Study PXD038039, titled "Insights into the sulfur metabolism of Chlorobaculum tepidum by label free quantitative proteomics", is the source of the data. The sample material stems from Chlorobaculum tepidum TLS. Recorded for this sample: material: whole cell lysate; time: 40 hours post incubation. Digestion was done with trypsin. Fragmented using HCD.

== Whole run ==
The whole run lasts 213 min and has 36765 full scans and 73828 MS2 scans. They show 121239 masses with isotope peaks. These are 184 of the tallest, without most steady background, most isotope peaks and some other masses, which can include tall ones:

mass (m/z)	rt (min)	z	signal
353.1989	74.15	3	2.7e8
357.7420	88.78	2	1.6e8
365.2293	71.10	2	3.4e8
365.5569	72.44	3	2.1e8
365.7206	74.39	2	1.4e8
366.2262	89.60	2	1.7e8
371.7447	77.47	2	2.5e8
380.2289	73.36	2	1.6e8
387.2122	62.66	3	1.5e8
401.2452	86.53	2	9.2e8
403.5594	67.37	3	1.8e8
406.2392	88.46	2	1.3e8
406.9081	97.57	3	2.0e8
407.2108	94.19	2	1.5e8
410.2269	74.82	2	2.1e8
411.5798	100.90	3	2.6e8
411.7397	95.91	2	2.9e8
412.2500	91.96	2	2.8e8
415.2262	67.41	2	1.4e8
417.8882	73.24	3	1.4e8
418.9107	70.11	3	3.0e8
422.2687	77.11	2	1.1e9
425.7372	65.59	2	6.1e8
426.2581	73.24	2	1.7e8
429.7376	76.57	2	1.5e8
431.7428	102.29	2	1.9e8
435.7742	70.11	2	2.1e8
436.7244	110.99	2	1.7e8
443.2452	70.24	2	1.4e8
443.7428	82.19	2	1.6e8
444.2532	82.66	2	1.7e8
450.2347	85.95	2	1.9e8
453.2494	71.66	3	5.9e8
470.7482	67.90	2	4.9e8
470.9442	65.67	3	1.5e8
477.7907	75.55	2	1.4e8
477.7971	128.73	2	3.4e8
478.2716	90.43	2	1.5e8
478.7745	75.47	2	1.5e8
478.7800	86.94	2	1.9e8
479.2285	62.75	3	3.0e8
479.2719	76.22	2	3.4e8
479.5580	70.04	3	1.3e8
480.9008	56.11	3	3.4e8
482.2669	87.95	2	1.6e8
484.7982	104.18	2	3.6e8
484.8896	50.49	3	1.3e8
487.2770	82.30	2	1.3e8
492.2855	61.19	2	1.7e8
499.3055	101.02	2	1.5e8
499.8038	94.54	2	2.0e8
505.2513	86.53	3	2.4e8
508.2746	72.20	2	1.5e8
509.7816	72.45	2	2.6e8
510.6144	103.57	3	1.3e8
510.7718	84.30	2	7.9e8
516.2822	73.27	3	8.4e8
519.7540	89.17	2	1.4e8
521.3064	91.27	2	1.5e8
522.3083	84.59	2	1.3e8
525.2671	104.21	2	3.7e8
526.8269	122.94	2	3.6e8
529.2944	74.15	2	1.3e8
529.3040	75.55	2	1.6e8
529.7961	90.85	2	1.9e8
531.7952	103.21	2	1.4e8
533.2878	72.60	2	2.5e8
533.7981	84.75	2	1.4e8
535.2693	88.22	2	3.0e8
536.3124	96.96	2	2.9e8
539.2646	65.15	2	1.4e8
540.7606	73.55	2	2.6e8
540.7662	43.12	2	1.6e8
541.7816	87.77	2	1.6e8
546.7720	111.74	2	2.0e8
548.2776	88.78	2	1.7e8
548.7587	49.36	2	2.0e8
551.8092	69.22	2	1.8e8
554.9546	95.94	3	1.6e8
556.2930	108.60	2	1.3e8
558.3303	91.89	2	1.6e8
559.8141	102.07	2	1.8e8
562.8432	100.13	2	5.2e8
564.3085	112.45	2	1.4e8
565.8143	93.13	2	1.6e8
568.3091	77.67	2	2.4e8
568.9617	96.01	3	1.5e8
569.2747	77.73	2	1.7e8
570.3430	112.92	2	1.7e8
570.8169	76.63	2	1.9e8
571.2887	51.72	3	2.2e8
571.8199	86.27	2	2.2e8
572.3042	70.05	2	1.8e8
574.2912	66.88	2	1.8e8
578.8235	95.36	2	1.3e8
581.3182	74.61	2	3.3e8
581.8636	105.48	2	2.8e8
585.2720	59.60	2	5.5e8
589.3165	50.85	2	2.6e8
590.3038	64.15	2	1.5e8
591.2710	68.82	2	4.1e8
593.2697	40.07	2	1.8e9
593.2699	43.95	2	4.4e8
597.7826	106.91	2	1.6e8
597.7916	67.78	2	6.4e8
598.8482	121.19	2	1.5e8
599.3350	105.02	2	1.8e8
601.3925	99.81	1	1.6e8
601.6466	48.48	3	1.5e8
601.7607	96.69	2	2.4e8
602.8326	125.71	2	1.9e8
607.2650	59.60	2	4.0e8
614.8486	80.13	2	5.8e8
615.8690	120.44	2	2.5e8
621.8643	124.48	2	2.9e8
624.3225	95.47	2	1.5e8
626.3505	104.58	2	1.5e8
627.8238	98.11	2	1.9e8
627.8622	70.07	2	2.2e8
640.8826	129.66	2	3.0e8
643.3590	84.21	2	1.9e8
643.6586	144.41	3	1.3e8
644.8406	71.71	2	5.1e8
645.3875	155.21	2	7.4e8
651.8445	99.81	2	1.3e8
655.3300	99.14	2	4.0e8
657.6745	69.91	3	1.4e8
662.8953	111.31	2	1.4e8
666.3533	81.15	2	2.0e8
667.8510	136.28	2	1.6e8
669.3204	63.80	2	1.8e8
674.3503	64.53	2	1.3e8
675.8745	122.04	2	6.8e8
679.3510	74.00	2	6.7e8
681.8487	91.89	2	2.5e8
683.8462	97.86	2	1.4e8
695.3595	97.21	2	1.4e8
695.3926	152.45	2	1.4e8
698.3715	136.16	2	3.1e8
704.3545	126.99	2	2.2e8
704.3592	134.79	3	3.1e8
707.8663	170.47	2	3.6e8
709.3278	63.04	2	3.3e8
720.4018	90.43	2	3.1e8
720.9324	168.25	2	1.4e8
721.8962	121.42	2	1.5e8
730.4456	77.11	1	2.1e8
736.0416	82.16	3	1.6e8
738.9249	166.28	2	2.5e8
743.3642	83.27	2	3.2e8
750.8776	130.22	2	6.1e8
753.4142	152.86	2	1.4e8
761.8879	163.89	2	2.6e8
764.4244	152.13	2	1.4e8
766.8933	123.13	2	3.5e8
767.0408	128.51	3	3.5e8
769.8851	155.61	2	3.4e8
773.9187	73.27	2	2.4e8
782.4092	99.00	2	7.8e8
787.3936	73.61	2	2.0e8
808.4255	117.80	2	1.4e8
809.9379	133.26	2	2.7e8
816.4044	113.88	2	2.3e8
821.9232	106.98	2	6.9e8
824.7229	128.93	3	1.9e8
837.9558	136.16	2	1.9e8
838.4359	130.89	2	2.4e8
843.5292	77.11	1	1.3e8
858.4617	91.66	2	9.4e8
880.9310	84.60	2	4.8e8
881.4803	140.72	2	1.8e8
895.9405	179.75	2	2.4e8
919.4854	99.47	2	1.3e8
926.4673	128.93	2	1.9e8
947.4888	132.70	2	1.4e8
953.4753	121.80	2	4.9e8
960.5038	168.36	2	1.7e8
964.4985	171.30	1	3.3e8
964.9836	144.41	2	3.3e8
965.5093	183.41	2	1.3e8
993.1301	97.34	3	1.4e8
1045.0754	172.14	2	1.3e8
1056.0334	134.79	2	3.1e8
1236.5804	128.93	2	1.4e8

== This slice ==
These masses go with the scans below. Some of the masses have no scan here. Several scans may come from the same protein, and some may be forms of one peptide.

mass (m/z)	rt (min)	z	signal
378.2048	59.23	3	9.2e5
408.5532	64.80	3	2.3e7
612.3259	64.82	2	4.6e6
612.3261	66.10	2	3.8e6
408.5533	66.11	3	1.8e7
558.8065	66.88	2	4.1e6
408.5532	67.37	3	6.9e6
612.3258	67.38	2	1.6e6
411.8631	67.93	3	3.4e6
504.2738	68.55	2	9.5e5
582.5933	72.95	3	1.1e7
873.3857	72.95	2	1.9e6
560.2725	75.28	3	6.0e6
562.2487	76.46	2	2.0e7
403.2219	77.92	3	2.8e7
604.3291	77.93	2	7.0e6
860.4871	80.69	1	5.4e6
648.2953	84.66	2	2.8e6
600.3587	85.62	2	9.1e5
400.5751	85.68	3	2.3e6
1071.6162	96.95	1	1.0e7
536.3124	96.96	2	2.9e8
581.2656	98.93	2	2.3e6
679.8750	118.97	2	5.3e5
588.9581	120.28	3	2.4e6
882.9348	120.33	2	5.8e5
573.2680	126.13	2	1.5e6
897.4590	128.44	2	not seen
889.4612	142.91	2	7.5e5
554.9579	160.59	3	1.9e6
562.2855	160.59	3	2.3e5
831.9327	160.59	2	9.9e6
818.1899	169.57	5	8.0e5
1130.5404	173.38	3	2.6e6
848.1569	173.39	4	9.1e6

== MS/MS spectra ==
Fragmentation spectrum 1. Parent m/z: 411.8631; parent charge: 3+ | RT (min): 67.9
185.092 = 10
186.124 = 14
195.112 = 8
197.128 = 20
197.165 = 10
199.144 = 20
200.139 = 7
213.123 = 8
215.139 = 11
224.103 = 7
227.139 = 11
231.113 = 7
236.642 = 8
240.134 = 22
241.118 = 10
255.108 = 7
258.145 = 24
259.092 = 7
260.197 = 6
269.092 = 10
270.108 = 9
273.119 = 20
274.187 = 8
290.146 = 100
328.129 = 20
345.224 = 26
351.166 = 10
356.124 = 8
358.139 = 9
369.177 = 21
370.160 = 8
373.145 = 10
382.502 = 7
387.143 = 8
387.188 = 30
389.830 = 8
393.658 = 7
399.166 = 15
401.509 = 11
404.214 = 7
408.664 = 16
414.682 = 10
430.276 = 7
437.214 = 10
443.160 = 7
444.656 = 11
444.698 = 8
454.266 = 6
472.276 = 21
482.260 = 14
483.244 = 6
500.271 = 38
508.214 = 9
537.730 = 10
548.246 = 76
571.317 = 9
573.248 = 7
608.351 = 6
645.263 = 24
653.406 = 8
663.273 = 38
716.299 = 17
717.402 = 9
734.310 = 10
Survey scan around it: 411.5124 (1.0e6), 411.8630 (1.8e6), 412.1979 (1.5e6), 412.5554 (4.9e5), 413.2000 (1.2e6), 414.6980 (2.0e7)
Annotation:
290.15	y2 +DR
437.21	y3 +F
548.25	y4 +E(-18.01)
663.27	y5 +D
734.31	y6 +A
258.15	b2 +KE
387.19	b3 +E
500.27	b4 +I
273.12	y2-NH3
645.26	y5-H2O
716.30	y6-H2O
240.13	b2-H2O
241.12	b2-NH3
369.18	b3-H2O
370.16	b3-NH3
185.09	b3-H2O²⁺
482.26	b4-H2O
483.24	b4-NH3
472.28	a4
259.09	int. EE
Best match: KEEIADE(-18.01)FDR (75%); KEEIAD(-18.01)EFDR (10%)
From: S-adenosylmethionine synthase (metK, Q8KEG7)

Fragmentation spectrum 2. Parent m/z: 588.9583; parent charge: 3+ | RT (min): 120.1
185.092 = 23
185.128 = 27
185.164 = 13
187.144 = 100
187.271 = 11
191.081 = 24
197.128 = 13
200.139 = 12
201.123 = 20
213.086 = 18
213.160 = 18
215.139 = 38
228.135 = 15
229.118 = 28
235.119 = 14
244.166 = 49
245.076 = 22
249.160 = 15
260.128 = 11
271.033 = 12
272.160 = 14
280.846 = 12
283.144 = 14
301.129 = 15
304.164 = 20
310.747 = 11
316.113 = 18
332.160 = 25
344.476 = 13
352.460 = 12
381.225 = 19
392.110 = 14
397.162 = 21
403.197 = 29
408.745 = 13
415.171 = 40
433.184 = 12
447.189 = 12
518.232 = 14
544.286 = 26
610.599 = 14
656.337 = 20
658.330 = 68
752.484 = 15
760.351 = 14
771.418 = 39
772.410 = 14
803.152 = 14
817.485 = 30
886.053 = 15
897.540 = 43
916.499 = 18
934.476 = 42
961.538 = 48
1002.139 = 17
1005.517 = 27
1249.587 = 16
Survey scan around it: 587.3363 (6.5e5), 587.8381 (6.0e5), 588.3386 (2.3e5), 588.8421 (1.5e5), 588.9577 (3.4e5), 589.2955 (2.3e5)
Annotation:
304.16	y2 +ER
916.50	y7
1249.59	y10 +GM(+15.99)E
185.13	b2 +AL
403.20	b4 +AM(+15.99)
Best match: ALAM(+15.99)LGM(+15.99)EEIAWIER (90%)
From: FAD:protein FMN transferase (CT1074, Q8KDH6)

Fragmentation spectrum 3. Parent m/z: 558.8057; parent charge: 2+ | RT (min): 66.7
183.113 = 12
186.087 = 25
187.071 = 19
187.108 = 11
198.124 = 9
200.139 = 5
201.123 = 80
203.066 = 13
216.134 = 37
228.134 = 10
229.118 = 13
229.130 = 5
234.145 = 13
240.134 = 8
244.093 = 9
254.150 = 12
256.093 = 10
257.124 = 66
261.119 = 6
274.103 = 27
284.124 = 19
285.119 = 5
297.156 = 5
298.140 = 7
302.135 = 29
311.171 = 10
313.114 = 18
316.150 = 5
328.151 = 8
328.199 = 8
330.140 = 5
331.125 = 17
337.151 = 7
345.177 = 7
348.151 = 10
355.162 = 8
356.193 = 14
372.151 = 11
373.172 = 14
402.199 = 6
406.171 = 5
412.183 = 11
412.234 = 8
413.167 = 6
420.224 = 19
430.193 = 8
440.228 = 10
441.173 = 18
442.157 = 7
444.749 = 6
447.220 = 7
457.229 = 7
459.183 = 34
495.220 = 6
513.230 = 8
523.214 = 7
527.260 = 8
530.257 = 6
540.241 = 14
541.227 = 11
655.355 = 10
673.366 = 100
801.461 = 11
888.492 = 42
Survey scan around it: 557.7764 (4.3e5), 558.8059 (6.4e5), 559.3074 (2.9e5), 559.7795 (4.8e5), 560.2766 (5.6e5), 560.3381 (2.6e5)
Annotation:
234.15	y2 +SK
420.22	y3 +W
673.37	y6 +PGV
801.46	y7 +K
888.49	y8 +S
444.75	y8²⁺
229.12	b2 +DI
316.15	b3 +S
216.13	y2-H2O
655.36	y6-H2O
298.14	b3-H2O
201.12	a2
254.15	int. PGV
440.23	int. PGVW
527.26	int. PGVWS
Best match: DISKPGVWSK (99%)
From: Uncharacterized protein (CT0347, Q8KFH9)

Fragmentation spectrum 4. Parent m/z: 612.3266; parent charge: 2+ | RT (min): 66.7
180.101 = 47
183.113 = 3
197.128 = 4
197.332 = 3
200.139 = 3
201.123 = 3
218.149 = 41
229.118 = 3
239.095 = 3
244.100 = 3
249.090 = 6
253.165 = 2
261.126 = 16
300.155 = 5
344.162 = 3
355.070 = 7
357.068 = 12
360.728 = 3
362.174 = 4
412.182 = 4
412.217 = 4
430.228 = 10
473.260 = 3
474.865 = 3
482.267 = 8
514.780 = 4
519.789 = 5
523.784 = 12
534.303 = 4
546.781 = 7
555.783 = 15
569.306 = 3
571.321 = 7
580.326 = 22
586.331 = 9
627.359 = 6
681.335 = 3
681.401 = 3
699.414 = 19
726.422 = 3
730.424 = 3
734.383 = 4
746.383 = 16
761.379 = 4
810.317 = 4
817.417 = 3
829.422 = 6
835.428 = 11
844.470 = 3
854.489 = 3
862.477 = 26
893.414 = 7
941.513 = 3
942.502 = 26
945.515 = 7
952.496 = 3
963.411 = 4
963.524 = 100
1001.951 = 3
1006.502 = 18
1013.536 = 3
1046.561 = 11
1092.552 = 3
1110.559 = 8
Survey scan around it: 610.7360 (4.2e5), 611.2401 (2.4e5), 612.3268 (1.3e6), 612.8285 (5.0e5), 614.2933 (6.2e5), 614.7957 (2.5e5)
Annotation:
218.15	y2 +AK
430.23	y4 +PD
586.33	y5 +R
699.41	y6 +L
862.48	y7 +Y
963.52	y8 +T
482.27	y8²⁺
1110.56	y9 +M(+15.99)
555.78	y9²⁺
261.13	b2 +IM(+15.99)
362.17	b3 +T
1006.50	b8
200.14	y2-H2O
201.12	y2-NH3
412.22	y4-H2O
569.31	y5-NH3
681.40	y6-H2O
844.47	y7-H2O
945.52	y8-H2O
473.26	y8-H2O²⁺
1046.56	y9-CH4SO
1092.55	y9-H2O
523.78	y9-CH4SO²⁺
546.78	y9-H2O²⁺
197.13	b2-CH4SO
344.16	b3-H2O
730.42	b6-CH4SO
942.50	b8-CH4SO
1013.54	b9-CH4SO
580.33	prec-CH4SO²⁺
249.09	int. M(+15.99)T
534.30	int. TYLR
Best match: IM(+15.99)TYLRPDAK (99%)
From: S-adenosylmethionine synthase (metK, Q8KEG7)

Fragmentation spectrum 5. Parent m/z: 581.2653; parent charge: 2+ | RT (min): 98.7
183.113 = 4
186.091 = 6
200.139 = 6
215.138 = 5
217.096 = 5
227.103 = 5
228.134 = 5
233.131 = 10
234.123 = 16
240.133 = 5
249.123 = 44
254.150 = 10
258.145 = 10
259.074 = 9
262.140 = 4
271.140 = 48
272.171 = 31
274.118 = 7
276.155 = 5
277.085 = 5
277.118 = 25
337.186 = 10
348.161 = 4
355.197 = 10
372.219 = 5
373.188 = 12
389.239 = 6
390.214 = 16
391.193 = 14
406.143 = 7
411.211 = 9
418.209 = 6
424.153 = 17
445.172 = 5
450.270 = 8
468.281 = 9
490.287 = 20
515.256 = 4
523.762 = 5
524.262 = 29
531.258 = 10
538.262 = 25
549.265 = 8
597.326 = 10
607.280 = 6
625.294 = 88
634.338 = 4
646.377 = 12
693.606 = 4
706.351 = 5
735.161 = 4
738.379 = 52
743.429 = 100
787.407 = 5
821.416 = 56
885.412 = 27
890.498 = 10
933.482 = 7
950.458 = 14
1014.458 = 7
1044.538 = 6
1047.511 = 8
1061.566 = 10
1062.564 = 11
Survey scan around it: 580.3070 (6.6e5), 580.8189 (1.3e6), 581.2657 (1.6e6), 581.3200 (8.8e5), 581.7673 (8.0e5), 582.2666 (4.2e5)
Annotation:
391.19	y3 +TDR
538.26	y4 +F
625.29	y5 +S
738.38	y6 +L
885.41	y7 +M(+15.99)
1014.46	y8 +E
277.12	b2 +FE
424.15	b3 +M(+15.99)
607.28	y5-H2O
821.42	y7-CH4SO
950.46	y8-CH4SO
406.14	b3-H2O
249.12	a2
549.27	prec-CH4SO²⁺
348.16	int. M(+15.99)LS
Best match: FEM(+15.99)LSFTDR (99%)
From: Uncharacterized protein (CT0347, Q8KFH9)
Probably mixed in: VGNFPGVTIEK (2+), giving b3 271.14, y2 276.16, y3 389.24, b4 418.21, y4 490.29, y6 646.38, y7 743.43, y8 890.50, y10 1061.57

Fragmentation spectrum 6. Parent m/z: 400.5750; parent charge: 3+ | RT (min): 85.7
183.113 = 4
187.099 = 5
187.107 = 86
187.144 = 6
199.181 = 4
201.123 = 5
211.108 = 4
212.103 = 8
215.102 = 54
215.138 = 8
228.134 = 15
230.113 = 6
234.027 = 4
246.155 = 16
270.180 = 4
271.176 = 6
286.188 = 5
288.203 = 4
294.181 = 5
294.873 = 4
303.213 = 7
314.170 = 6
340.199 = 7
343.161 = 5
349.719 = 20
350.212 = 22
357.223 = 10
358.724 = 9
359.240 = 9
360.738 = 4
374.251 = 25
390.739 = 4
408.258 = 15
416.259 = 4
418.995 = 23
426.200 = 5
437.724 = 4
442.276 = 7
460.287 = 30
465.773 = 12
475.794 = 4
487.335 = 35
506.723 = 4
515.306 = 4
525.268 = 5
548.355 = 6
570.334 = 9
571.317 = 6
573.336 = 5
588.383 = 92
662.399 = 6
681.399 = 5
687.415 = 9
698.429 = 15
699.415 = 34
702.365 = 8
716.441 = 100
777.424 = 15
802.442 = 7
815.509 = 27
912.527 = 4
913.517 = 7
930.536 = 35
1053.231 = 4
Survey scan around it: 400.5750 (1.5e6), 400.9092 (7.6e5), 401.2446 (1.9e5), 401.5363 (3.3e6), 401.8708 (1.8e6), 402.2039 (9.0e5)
Annotation:
303.21	y2 +RK
374.25	y3 +A
487.34	y4 +I
588.38	y5 +T
716.44	y6 +Q
358.72	y6²⁺
815.51	y7 +V
408.26	y7²⁺
930.54	y8 +D
465.77	y8²⁺
515.31	y9²⁺ +V
270.18	b3 +GIV
286.19	y2-NH3
357.22	y3-NH3
698.43	y6-H2O
699.42	y6-NH3
349.72	y6-H2O²⁺
350.21	y6-NH3²⁺
912.53	y8-H2O
913.52	y8-NH3
187.11	int. VD-CO
187.14	int. TI-CO
212.10	int. QT-H2O
215.10	int. VD
215.14	int. TI
228.13	int. VQ
230.11	int. QT
314.17	int. VDV
343.16	int. DVQ
442.28	int. TIAR
Best match: GIVDVQTIARK (99%)
From: S-adenosylmethionine synthase (metK, Q8KEG7)

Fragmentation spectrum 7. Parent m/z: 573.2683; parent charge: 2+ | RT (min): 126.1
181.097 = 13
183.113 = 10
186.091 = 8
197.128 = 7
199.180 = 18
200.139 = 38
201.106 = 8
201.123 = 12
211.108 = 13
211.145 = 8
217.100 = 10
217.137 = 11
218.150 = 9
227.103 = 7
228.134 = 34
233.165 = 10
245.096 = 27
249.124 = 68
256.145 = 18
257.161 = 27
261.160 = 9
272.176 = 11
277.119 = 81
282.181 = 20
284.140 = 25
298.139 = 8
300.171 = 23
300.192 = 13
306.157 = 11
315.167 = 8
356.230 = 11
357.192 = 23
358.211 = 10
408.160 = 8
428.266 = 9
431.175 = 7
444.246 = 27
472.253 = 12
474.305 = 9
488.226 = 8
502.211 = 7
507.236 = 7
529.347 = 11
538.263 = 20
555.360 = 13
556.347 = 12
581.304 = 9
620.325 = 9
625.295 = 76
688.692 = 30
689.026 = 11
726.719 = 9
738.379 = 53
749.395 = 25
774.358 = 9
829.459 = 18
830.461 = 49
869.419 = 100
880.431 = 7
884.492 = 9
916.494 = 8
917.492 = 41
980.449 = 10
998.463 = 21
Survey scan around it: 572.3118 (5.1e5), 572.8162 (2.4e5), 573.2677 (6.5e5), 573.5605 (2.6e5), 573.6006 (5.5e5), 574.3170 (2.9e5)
Relative to scan 5, the neutral mass is about 15.99 Da lighter. The peaks in common include that scan's b2, y4, y5 and y6. Moved by the same mass: scan 5's b3 to 408.16, y7 to 869.42, y8 to 998.46.
Annotation:
538.26	y4
625.30	y5 +S
738.38	y6 +L
869.42	y7 +M
998.46	y8 +E
277.12	b2 +FE
408.16	b3 +M
980.45	y8-H2O
249.12	a2
Best match: FEMLSFTDR (99%)
From: Uncharacterized protein (CT0347, Q8KFH9)
Probably mixed in: M(+15.99)PPWFYMPAHPEAK (3+), giving y2 218.15, b2 245.10, y4 444.25, y5 581.30, y7 749.40, y8 880.43

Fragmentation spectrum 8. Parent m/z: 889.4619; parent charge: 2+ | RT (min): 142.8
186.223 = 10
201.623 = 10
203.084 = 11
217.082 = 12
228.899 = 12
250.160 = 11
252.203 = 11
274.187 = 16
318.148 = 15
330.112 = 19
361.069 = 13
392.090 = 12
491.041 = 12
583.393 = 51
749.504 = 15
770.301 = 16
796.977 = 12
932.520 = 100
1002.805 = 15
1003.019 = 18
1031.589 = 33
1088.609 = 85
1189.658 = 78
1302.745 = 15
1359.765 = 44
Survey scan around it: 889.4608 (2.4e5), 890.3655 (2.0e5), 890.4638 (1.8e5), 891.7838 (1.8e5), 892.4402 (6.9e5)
Annotation:
274.19	y2 +VR
583.39	y5 +PLV
932.52	y8 +GYE
1031.59	y9 +V
1088.61	y10 +G
1189.66	y11 +T
1302.75	y12 +L
1359.77	y13 +G
217.08	b2 +DT
330.11	b3-H2O
203.08	int. MA
Best match: DTMAGLTGVGYEPLVVR (99%)
From: Uncharacterized protein (CT0347, Q8KFH9)

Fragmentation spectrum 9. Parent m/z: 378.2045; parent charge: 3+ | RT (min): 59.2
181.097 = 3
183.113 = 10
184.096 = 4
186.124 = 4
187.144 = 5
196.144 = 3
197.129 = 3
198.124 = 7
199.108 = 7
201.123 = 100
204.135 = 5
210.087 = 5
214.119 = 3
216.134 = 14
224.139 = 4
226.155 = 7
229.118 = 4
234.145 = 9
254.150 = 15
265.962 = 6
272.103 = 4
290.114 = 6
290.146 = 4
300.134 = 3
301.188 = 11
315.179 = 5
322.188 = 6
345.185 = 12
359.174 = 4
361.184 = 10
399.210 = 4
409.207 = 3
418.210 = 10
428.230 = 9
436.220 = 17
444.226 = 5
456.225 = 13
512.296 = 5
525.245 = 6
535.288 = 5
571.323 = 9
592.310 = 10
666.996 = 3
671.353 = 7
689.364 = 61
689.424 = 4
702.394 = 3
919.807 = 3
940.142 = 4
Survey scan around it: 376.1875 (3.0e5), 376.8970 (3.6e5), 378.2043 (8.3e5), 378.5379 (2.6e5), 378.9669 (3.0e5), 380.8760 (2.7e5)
Relative to scan 3, the neutral mass is about 15.99 Da heavier. Recurring here: that scan's b2 and y2. Shifted by that mass: scan 3's y3 to 436.22, y6 to 689.36.
Annotation:
234.15	y2 +SK
436.22	y3 +W(+15.99)
535.29	y4 +V
592.31	y5 +G
689.36	y6 +P
345.19	y6²⁺
229.12	b2 +DI
216.13	y2-H2O
418.21	y3-H2O
671.35	y6-H2O
201.12	a2
226.16	int. KP
254.15	int. PGV
272.10	int. W(+15.99)S-H2O
290.11	int. W(+15.99)S
359.17	int. GVW(+15.99)
456.23	int. PGVW(+15.99)
Best match: DISKPGVW(+15.99)SK (90%)
From: Uncharacterized protein (CT0347, Q8KFH9)

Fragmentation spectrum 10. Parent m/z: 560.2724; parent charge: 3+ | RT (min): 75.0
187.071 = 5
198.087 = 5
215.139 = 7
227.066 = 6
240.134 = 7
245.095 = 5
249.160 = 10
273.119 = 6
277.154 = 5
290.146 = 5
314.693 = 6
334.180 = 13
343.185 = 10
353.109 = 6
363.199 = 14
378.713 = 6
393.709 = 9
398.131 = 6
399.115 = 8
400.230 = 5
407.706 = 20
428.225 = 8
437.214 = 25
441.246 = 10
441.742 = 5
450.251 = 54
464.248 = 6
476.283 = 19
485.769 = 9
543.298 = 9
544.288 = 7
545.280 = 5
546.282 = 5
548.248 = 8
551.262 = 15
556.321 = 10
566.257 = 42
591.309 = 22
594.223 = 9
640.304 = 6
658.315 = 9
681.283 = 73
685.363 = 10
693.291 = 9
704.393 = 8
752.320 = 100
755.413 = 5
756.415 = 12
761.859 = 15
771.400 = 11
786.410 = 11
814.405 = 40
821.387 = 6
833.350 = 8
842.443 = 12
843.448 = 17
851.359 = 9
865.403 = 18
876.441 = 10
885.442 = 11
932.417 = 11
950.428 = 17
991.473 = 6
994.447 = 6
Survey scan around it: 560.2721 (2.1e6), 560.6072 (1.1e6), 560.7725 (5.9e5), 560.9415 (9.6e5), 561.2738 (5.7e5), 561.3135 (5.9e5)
Annotation:
290.15	y2 +DR
437.21	y3 +F
566.26	y4 +E
681.28	y5 +D
752.32	y6 +A
865.40	y7 +I
994.45	y8 +E
761.86	y12²⁺
428.23	b4
556.32	b5 +K
685.36	b6 +E
343.19	b6²⁺
814.41	b7 +E
407.71	b7²⁺
464.25	b8²⁺ +I
273.12	y2-NH3
548.25	y4-H2O
334.18	b6-H2O²⁺
400.23	a4
786.41	a7
187.07	int. AD
Best match: GVDRKEEIADEFDR (99%)
From: S-adenosylmethionine synthase (metK, Q8KEG7)

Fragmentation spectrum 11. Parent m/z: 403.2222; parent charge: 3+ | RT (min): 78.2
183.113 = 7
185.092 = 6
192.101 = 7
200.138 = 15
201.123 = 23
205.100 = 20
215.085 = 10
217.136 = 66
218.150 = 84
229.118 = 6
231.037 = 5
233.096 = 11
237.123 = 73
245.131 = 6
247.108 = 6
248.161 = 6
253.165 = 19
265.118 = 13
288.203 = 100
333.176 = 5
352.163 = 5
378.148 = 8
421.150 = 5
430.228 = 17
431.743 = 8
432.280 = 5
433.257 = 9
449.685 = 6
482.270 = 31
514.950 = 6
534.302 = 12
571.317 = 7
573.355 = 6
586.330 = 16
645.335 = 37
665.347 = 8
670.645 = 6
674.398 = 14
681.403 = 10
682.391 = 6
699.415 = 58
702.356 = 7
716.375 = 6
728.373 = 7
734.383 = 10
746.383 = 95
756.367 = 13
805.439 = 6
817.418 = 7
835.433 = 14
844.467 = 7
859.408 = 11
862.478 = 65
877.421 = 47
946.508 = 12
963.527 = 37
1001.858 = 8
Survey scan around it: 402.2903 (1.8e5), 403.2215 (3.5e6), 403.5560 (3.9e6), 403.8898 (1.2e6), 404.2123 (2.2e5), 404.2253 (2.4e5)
Against scan 4, this peptide measures about 15.99 Da lighter. Shared peaks include scan 4's y2, y4, y5, y6, y7, y8 and y8²⁺. Shifted by that mass: scan 4's b2 to 245.13.
Annotation:
218.15	y2 +AK
333.18	y3 +D
430.23	y4 +P
586.33	y5 +R
699.42	y6 +L
862.48	y7 +Y
431.74	y7²⁺
963.53	y8 +T
482.27	y8²⁺
245.13	b2 +IM
200.14	y2-H2O
201.12	y2-NH3
681.40	y6-H2O
682.39	y6-NH3
844.47	y7-H2O
217.14	a2
205.10	int. MT-CO
215.09	int. MT-H2O
233.10	int. MT
237.12	int. TY-CO
247.11	int. TY-H2O
265.12	int. TY
433.26	int. YLR
534.30	int. TYLR
Best match: IMTYLRPDAK (99%)
From: S-adenosylmethionine synthase (metK, Q8KEG7)

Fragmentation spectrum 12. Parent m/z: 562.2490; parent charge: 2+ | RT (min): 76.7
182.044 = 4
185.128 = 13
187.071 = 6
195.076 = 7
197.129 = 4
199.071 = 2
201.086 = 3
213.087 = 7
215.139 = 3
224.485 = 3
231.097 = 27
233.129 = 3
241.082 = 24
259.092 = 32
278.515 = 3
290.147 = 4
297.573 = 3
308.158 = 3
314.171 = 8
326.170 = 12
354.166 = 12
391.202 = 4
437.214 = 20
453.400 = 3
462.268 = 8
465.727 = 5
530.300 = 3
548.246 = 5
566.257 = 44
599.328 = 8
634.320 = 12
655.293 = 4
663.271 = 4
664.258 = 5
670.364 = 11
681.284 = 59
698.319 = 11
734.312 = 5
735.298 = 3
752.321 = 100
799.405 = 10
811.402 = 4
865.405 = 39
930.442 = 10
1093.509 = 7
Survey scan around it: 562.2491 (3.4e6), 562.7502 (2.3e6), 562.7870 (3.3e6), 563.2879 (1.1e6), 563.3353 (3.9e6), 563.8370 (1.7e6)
Relative to scan 10, this peptide measures about 555.31 Da lighter. Shared peaks include scan 10's y2, y3, y4, y5, y6 and y7. Moved by the same mass: that scan's b7 to 259.09 (b2 here).
Annotation:
290.15	y2 +DR
437.21	y3 +F
566.26	y4 +E
681.28	y5 +D
752.32	y6 +A
865.41	y7 +I
259.09	b2 +EE
548.25	y4-H2O
663.27	y5-H2O
664.26	y5-NH3
734.31	y6-H2O
735.30	y6-NH3
241.08	b2-H2O
354.17	b3-H2O
231.10	a2
185.13	int. IA
187.07	int. AD
314.17	int. EIA
Best match: EEIADEFDR (99%)
From: S-adenosylmethionine synthase (metK, Q8KEG7)

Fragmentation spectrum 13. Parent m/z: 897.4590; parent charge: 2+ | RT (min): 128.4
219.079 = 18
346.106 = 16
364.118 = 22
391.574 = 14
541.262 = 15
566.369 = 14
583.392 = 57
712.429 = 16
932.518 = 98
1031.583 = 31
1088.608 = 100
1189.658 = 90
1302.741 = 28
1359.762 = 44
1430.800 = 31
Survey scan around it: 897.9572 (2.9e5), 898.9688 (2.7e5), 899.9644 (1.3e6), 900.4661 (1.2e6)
Relative to scan 8, the neutral mass is about 15.99 Da heavier. The peaks in common include that scan's y5, y8, y9, y10, y11, y12 and y13.
Annotation:
583.39	y5
712.43	y6 +E
932.52	y8 +GY
1031.58	y9 +V
1088.61	y10 +G
1189.66	y11 +T
1302.74	y12 +L
1359.76	y13 +G
1430.80	y14 +A
364.12	b3 +DTM(+15.99)
566.37	y5-NH3
346.11	b3-H2O
541.26	b6-CH4SO
219.08	int. M(+15.99)A
Best match: DTM(+15.99)AGLTGVGYEPLVVR (99%)
From: Uncharacterized protein (CT0347, Q8KFH9)

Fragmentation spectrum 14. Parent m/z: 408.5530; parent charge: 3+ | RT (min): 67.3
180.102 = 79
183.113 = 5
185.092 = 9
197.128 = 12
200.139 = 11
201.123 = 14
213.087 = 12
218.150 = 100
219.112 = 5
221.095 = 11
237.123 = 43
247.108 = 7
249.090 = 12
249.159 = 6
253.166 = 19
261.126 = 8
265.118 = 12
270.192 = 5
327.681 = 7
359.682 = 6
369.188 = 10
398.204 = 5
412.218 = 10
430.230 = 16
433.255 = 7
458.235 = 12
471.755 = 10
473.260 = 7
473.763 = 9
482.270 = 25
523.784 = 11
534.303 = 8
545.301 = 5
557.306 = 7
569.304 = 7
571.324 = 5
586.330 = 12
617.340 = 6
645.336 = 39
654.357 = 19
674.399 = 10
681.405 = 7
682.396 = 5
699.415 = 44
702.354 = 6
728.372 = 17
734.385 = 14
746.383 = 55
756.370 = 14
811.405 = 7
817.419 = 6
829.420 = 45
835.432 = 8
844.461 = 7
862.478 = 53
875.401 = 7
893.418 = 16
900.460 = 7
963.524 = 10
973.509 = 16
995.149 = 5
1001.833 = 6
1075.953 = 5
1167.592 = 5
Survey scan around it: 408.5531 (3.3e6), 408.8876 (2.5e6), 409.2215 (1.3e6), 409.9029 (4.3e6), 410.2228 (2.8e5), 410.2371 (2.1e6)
Same neutral mass as scan 4, in a different charge state. Shared peaks include scan 4's b2, y2, y4, y5, y6, y7, y8 and y8²⁺.
Annotation:
218.15	y2 +AK
430.23	y4 +PD
586.33	y5 +R
699.42	y6 +L
862.48	y7 +Y
963.52	y8 +T
482.27	y8²⁺
261.13	b2 +IM(+15.99)
200.14	y2-H2O
201.12	y2-NH3
412.22	y4-H2O
569.30	y5-NH3
681.41	y6-H2O
844.46	y7-H2O
473.26	y8-H2O²⁺
197.13	b2-CH4SO
369.19	int. RPD
433.26	int. YLR
534.30	int. TYLR
Best match: IM(+15.99)TYLRPDAK (99%)
From: S-adenosylmethionine synthase (metK, Q8KEG7)

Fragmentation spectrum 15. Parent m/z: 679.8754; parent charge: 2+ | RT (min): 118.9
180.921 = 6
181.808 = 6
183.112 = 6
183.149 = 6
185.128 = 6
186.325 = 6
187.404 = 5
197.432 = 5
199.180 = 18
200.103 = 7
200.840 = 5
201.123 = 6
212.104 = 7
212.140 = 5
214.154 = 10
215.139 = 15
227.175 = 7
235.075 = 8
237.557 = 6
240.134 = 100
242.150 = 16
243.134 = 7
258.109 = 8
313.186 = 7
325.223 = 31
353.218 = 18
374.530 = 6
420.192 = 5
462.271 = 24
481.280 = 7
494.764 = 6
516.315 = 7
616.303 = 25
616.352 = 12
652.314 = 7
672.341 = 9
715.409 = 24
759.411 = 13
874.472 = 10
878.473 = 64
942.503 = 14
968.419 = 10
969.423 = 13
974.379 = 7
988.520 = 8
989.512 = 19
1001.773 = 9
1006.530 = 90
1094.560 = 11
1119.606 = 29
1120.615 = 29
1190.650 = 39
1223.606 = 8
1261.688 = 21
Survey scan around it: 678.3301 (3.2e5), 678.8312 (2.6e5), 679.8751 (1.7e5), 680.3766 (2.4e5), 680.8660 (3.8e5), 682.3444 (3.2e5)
Annotation:
516.32	y4
715.41	y6 +AQ
878.47	y7 +Y
1006.53	y8 +Q
1119.61	y9 +I
1190.65	y10 +A
1261.69	y11 +A
240.13	b3 +PAA
353.22	b4 +I
481.28	b5 +Q
988.52	y8-H2O
989.51	y8-NH3
494.76	y8-H2O²⁺
212.14	a3
325.22	a4
185.13	int. AI
200.10	int. AQ
214.15	int. IQ-CO
215.14	int. EL-CO
242.15	int. IQ
243.13	int. EL
258.11	int. QE
313.19	int. AIQ
1120.62	y9 13C
Best match: PAAIQYAQELVR (99%)
From: S-adenosylmethionine synthase (metK, Q8KEG7)

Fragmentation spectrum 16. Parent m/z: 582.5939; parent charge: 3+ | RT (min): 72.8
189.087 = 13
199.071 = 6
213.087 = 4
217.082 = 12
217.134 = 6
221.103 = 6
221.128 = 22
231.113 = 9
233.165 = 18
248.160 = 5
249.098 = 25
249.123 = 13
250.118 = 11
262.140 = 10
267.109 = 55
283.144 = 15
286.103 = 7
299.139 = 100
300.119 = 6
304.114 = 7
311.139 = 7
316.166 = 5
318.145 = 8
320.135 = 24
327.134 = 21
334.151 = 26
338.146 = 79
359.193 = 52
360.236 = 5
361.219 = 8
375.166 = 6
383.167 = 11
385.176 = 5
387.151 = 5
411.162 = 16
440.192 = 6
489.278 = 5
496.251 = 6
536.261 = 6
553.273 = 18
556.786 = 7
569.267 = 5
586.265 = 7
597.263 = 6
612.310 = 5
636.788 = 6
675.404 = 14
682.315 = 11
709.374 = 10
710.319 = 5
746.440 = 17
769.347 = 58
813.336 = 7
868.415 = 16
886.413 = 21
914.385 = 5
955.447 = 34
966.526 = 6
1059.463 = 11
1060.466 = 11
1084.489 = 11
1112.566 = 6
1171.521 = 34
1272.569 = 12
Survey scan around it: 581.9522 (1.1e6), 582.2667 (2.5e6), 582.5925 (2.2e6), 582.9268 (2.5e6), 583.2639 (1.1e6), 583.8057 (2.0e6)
Annotation:
262.14	y2 +DK
359.19	y3 +P
496.25	y4 +H
553.27	y5 +G
682.32	y6 +E
769.35	y7 +S
385.18	y7²⁺
868.42	y8 +V
955.45	y9 +S
1084.49	y10 +E
1171.52	y11 +S
586.27	y11²⁺
1272.57	y12 +T
636.79	y12²⁺
710.32	y13²⁺ +F
327.13	b2 +YY
299.14	a2
189.09	int. TS
199.07	int. SE-H2O
213.09	int. PD
217.08	int. SE
221.13	int. FT-CO
231.11	int. FT-H2O
249.12	int. FT
283.14	int. YF-CO
286.10	int. SES-H2O
304.11	int. SES
311.14	int. YF
411.16	int. SEGH
Best match: YYFTSESVSEGHPDK (99%)
From: S-adenosylmethionine synthase (metK, Q8KEG7)

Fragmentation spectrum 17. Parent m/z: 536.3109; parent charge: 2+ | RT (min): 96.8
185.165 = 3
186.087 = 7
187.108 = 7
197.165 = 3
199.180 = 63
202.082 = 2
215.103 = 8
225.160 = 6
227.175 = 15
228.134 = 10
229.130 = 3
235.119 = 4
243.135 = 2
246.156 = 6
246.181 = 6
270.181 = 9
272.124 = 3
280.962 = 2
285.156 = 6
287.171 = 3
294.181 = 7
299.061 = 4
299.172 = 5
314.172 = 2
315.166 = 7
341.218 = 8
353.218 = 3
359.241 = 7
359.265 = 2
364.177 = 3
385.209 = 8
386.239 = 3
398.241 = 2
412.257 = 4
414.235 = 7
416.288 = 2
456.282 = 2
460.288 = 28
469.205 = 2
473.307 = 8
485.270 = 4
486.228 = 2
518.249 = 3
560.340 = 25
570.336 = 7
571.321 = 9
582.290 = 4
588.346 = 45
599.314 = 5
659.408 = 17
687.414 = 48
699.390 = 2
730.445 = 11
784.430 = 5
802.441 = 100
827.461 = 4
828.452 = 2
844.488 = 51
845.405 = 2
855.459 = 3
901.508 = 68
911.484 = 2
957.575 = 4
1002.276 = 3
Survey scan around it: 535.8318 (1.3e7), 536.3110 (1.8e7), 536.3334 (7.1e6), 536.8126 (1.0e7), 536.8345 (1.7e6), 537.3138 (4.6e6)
Compared with scan 6, the neutral mass is about 128.10 Da lighter. Recurring here: scan 6's b3. Moved by the same mass: that scan's y3 to 246.16 (y2 here), y4 to 359.24 (y3 here), y5 to 460.29 (y4 here), y6 to 588.35 (y5 here), y7 to 687.41 (y6 here).
Annotation:
246.16	y2 +AR
359.24	y3 +I
460.29	y4 +T
588.35	y5 +Q
687.41	y6 +V
802.44	y7 +D
901.51	y8 +V
270.18	b3 +GIV
385.21	b4 +D
229.13	y2-NH3
570.34	y5-H2O
571.32	y5-NH3
784.43	y7-H2O
187.11	int. VD-CO
215.10	int. VD
228.13	int. VQ
314.17	int. VDV
414.24	int. QTIA
Best match: GIVDVQTIAR (99%)
From: S-adenosylmethionine synthase (metK, Q8KEG7)
Probably mixed in: LINAVSGGLVK (2+), giving b2 227.18, y2 246.18, b3 341.22, y3 359.27, b4 412.26, y4 416.29, y5 473.31, y6 560.34, y7 659.41, y8 730.45, y9 844.49, y10 957.58

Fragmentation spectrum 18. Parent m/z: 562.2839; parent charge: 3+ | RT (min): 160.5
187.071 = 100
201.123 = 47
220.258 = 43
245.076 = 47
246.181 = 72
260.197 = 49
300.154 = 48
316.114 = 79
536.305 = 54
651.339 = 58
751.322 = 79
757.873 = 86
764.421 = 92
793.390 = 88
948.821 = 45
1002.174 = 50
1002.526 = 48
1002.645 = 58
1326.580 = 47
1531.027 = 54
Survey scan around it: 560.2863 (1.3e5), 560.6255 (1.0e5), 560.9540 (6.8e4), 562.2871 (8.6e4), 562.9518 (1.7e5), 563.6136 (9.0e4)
Annotation:
260.20	y2 +IK
536.31	y4 +EF
651.34	y5 +D
764.42	y6 +L
757.87	y13²⁺
793.39	y14²⁺ +A
751.32	b7
187.07	int. DA
201.12	int. IS
245.08	int. DE
Best match: VADQISDAVLDEFIK and a sodium ion in place of a proton (+21.982 Da), position not fixed by the fragments (90%)
From: S-adenosylmethionine synthase (metK, Q8KEG7)

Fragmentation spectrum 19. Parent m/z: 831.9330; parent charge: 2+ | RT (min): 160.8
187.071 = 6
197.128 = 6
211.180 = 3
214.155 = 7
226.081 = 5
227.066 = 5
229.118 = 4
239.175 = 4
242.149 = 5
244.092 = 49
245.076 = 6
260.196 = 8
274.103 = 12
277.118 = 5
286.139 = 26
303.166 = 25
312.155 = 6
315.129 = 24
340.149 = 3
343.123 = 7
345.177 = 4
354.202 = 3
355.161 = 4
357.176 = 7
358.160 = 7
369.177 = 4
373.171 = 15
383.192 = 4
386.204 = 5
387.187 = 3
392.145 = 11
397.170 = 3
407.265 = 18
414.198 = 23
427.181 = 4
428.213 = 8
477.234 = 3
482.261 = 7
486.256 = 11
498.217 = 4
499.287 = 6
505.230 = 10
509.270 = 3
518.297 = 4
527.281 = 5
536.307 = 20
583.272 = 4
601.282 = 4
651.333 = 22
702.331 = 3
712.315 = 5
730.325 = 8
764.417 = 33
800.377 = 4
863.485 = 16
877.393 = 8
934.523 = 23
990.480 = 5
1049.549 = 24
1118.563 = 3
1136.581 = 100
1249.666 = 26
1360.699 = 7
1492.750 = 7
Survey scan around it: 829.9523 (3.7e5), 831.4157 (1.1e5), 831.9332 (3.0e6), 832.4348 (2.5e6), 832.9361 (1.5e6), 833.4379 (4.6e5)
Relative to scan 18, this peptide measures about 21.98 Da lighter. The peaks in common include that scan's y2, y4, y5 and y6.
Annotation:
260.20	y2 +IK
407.27	y3 +F
536.31	y4 +E
651.33	y5 +D
764.42	y6 +L
863.49	y7 +V
934.52	y8 +A
1049.55	y9 +D
1136.58	y10 +S
1249.67	y11 +I
1492.75	y13 +DQ
286.14	b3 +VAD
414.20	b4 +Q
527.28	b5 +I
800.38	b8 +SDA
518.30	y4-H2O
1118.56	y10-H2O
1360.70	y12-NH3
397.17	b4-NH3
509.27	b5-H2O
712.32	b7-NH3
386.20	a4
499.29	a5
187.07	int. AD
214.16	int. QI-CO
227.07	int. DE-H2O
229.12	int. LD
242.15	int. QI
244.09	int. DQ
245.08	int. DE
274.10	int. SDA
277.12	int. EF
315.13	int. ADQ
340.15	int. LDE-H2O
357.18	int. DQI
358.16	int. LDE
373.17	int. SDAV
387.19	int. ISDA
392.15	int. DEF
428.21	int. ADQI
505.23	int. LDEF
Best match: VADQISDAVLDEFIK (99%)
From: S-adenosylmethionine synthase (metK, Q8KEG7)

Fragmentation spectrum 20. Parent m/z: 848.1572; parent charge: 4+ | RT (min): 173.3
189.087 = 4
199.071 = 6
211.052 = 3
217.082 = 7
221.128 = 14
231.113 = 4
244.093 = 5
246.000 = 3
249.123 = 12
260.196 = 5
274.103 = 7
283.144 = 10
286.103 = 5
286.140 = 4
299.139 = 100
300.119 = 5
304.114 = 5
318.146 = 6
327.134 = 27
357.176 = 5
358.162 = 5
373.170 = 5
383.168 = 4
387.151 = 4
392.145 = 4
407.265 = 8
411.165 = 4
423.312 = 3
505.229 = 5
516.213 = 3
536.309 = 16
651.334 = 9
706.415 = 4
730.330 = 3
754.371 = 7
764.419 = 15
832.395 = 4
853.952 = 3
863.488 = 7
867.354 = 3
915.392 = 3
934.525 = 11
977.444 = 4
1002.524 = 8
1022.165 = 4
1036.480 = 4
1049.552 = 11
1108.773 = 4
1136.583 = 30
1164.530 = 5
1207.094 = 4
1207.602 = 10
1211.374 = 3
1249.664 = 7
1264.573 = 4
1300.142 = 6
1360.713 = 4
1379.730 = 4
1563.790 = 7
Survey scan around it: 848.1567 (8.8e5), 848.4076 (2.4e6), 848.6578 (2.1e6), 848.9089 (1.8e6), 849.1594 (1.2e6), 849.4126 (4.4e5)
Against scan 19, the neutral mass is about 1726.75 Da heavier. The peaks in common include scan 19's y4, y5, y6, y7, y8, y9, y10 and y11.
Annotation:
260.20	y2 +IK
407.27	y3 +F
536.31	y4 +E
651.33	y5 +D
764.42	y6 +L
863.49	y7 +V
934.53	y8 +A
1049.55	y9 +D
1136.58	y10 +S
1249.66	y11 +I
1563.79	y14 +ADQ
1207.09	y22²⁺
1300.14	y24²⁺ +SV
327.13	b2 +YY
299.14	a2
189.09	int. TS
199.07	int. SE-H2O
217.08	int. SE
221.13	int. FT-CO
231.11	int. FT-H2O
244.09	int. DQ
249.12	int. FT
274.10	int. SEG
286.10	int. SES-H2O
286.14	int. VAD
304.11	int. SES
357.18	int. DQI
358.16	int. LDE
373.17	int. VSEG
392.15	int. DEF
411.17	int. SEGH
505.23	int. LDEF
1207.60	y22²⁺ 13C
Best match: YYFTSESVSEGHPDKVADQISDAVLDEFIK (90%)
From: S-adenosylmethionine synthase (metK, Q8KEG7)

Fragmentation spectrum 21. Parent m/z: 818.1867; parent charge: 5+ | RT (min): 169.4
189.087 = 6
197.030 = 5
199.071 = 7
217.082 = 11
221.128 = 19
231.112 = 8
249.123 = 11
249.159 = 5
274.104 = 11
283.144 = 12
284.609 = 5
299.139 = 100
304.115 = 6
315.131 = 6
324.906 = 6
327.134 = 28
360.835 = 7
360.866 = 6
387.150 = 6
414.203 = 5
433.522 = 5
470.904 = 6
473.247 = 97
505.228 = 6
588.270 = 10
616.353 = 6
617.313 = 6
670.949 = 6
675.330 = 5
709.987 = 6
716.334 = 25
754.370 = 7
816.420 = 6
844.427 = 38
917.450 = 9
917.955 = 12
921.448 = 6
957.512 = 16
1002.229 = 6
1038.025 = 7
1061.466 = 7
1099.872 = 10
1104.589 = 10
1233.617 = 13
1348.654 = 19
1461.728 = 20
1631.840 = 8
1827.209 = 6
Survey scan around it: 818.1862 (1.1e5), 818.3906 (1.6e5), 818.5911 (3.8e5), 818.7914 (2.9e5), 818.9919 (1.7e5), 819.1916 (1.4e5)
Relative to scan 20, this peptide measures about 697.30 Da heavier. Shared peaks include that scan's b2. Moved by the same mass: scan 20's y2 to 957.51 (y8 here), y4 to 1233.62 (y10 here), y5 to 1348.65 (y11 here), y6 to 1461.73 (y12 here), y8 to 1631.84 (y14 here).
Annotation:
473.25	y4
588.27	y5 +D
716.33	y6 +Q
844.43	y7 +K
957.51	y8 +I
1104.59	y9 +F
1233.62	y10 +E
617.31	y10²⁺
1348.65	y11 +D
1461.73	y12 +L
1631.84	y14 +AV
816.42	y14²⁺
917.45	y16²⁺ +SD
1038.03	y18²⁺ +QI
754.37	y20³⁺ +AD
327.13	b2 +YY
414.20	y7-NH3²⁺
299.14	a2
189.09	int. TS
199.07	int. SE-H2O
217.08	int. SE
221.13	int. FT-CO
231.11	int. FT-H2O
249.12	int. FT
274.10	int. SEG
304.12	int. SES
315.13	int. ADQ
505.23	int. LDEF
917.96	y16²⁺ 13C
Best match: YYFTSESVSEGHPDKVADQISDAVLDEFIKQDPNSR (90%)
From: S-adenosylmethionine synthase (metK, Q8KEG7)

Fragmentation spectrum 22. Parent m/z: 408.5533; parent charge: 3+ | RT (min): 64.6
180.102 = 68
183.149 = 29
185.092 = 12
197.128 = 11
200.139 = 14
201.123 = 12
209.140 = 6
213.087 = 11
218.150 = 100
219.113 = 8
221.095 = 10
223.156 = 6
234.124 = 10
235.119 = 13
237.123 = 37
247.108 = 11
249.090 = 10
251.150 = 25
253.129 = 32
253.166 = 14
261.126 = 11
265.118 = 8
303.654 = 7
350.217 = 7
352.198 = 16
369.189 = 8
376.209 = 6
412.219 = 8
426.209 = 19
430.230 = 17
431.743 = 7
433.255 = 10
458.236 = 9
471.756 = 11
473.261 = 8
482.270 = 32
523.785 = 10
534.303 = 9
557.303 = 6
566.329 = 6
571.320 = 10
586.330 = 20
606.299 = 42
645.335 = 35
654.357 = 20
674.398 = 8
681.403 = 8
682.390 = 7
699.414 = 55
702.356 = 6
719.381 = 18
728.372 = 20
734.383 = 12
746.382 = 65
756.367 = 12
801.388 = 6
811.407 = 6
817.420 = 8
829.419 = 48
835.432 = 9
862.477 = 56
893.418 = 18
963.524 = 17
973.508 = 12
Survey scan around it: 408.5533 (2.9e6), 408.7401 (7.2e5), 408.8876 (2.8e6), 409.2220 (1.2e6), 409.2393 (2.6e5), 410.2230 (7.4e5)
Same neutral mass as scan 4, in a different charge state, but 2 min earlier. Shared peaks include that scan's b2, y2, y4, y5, y6, y7, y8 and y8²⁺.
Annotation:
218.15	y2 +AK
430.23	y4 +PD
586.33	y5 +R
699.41	y6 +L
862.48	y7 +Y
431.74	y7²⁺
963.52	y8 +T
482.27	y8²⁺
261.13	b2 +IM(+15.99)
200.14	y2-H2O
201.12	y2-NH3
412.22	y4-H2O
681.40	y6-H2O
682.39	y6-NH3
473.26	y8-H2O²⁺
197.13	b2-CH4SO
369.19	int. RPD
433.26	int. YLR
534.30	int. TYLR
Best match: IM(+15.99)TYLRPDAK (99%)
From: S-adenosylmethionine synthase (metK, Q8KEG7)

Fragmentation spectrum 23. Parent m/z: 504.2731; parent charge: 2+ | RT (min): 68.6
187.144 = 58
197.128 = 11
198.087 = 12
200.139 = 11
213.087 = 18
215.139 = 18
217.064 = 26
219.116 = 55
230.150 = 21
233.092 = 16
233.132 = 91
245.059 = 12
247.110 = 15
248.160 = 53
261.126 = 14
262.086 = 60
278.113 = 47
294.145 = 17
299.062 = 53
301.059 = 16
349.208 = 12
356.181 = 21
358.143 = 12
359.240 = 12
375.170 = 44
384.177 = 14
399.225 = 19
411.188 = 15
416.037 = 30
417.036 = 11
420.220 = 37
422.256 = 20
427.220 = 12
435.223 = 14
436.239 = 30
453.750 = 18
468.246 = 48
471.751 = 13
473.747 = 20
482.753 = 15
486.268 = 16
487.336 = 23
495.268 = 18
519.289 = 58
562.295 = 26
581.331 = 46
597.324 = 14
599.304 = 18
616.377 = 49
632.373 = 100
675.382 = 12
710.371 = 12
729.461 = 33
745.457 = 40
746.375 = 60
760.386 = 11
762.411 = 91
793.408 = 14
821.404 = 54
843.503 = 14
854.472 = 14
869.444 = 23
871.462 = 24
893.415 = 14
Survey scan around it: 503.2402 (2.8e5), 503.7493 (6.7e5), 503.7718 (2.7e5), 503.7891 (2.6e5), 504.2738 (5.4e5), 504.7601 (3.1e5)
Annotation:
248.16	y2 +TK
468.25	y4 +GY
581.33	y5 +I
710.37	y6 +E
793.41	y7 +T(-18.01)
453.75	y8²⁺ +I
215.14	b2 +TI
427.22	b4 +T(-18.01)E
597.32	b6 +IG
760.39	b7 +Y
230.15	y2-H2O
197.13	b2-H2O
187.14	a2
399.23	a4
495.27	prec-H2O²⁺
Best match: TIT(-18.01)EIGYTK (85%); something unlisted (15%)
From: S-adenosylmethionine synthase (metK, Q8KEG7)

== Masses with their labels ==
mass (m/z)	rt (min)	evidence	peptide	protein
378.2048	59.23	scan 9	DISKPGVW(+15.99)SK	Uncharacterized protein (Q8KFH9)
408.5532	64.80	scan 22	IM(+15.99)TYLRPDAK	metK
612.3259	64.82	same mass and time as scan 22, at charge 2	IM(+15.99)TYLRPDAK	metK
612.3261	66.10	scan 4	IM(+15.99)TYLRPDAK	metK
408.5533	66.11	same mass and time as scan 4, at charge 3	IM(+15.99)TYLRPDAK	metK
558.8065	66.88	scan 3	DISKPGVWSK	Uncharacterized protein (Q8KFH9)
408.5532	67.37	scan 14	IM(+15.99)TYLRPDAK	metK
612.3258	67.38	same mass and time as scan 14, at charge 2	IM(+15.99)TYLRPDAK	metK
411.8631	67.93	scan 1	KEEIADE(-18.01)FDR (site uncertain)	metK
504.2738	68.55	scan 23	TIT(-18.01)EIGYTK	metK
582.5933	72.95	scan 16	YYFTSESVSEGHPDK	metK
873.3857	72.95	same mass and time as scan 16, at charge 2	YYFTSESVSEGHPDK	metK
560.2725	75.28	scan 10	GVDRKEEIADEFDR	metK
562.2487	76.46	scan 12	EEIADEFDR	metK
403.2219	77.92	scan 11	IMTYLRPDAK	metK
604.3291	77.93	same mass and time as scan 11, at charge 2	IMTYLRPDAK	metK
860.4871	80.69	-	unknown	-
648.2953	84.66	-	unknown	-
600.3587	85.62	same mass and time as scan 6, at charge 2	GIVDVQTIARK	metK
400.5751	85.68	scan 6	GIVDVQTIARK	metK
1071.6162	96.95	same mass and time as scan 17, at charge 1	GIVDVQTIAR	metK
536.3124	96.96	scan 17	GIVDVQTIAR	metK
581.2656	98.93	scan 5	FEM(+15.99)LSFTDR	Uncharacterized protein (Q8KFH9)
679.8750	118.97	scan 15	PAAIQYAQELVR	metK
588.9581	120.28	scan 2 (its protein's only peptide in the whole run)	ALAM(+15.99)LGM(+15.99)EEIAWIER	FAD:protein FMN transferase (Q8KDH6) (rests on one peptide)
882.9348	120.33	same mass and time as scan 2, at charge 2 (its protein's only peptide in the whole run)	ALAM(+15.99)LGM(+15.99)EEIAWIER	FAD:protein FMN transferase (Q8KDH6) (rests on one peptide)
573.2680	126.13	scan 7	FEMLSFTDR	Uncharacterized protein (Q8KFH9)
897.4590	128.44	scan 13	DTM(+15.99)AGLTGVGYEPLVVR	Uncharacterized protein (Q8KFH9)
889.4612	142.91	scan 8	DTMAGLTGVGYEPLVVR	Uncharacterized protein (Q8KFH9)
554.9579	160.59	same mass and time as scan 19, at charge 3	VADQISDAVLDEFIK	metK
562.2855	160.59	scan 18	VADQISDAVLDEFIK + a sodium ion in place of a proton (+21.982 Da) (site open)	metK
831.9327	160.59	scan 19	VADQISDAVLDEFIK	metK
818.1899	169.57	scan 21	YYFTSESVSEGHPDKVADQISDAVLDEFIKQDPNSR	metK
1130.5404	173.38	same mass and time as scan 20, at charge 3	YYFTSESVSEGHPDKVADQISDAVLDEFIK	metK
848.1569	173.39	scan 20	YYFTSESVSEGHPDKVADQISDAVLDEFIK	metK

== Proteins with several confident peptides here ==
- Scans 1, 4, 6, 10, 11, 12, 14, 15, 16, 17, 18, 19, 20, 21, 22 and 23: 12 peptides of S-adenosylmethionine synthase (metK, Q8KEG7). These scans cover residues 6-41, 63-82, 108-121, 143-154 and 165-174 of its 404 residues.
- Scans 3, 5, 7, 8, 9 and 13: 3 peptides of Uncharacterized protein (CT0347, Q8KFH9). These scans cover residues 92-110 and 115-131 of its 181 residues.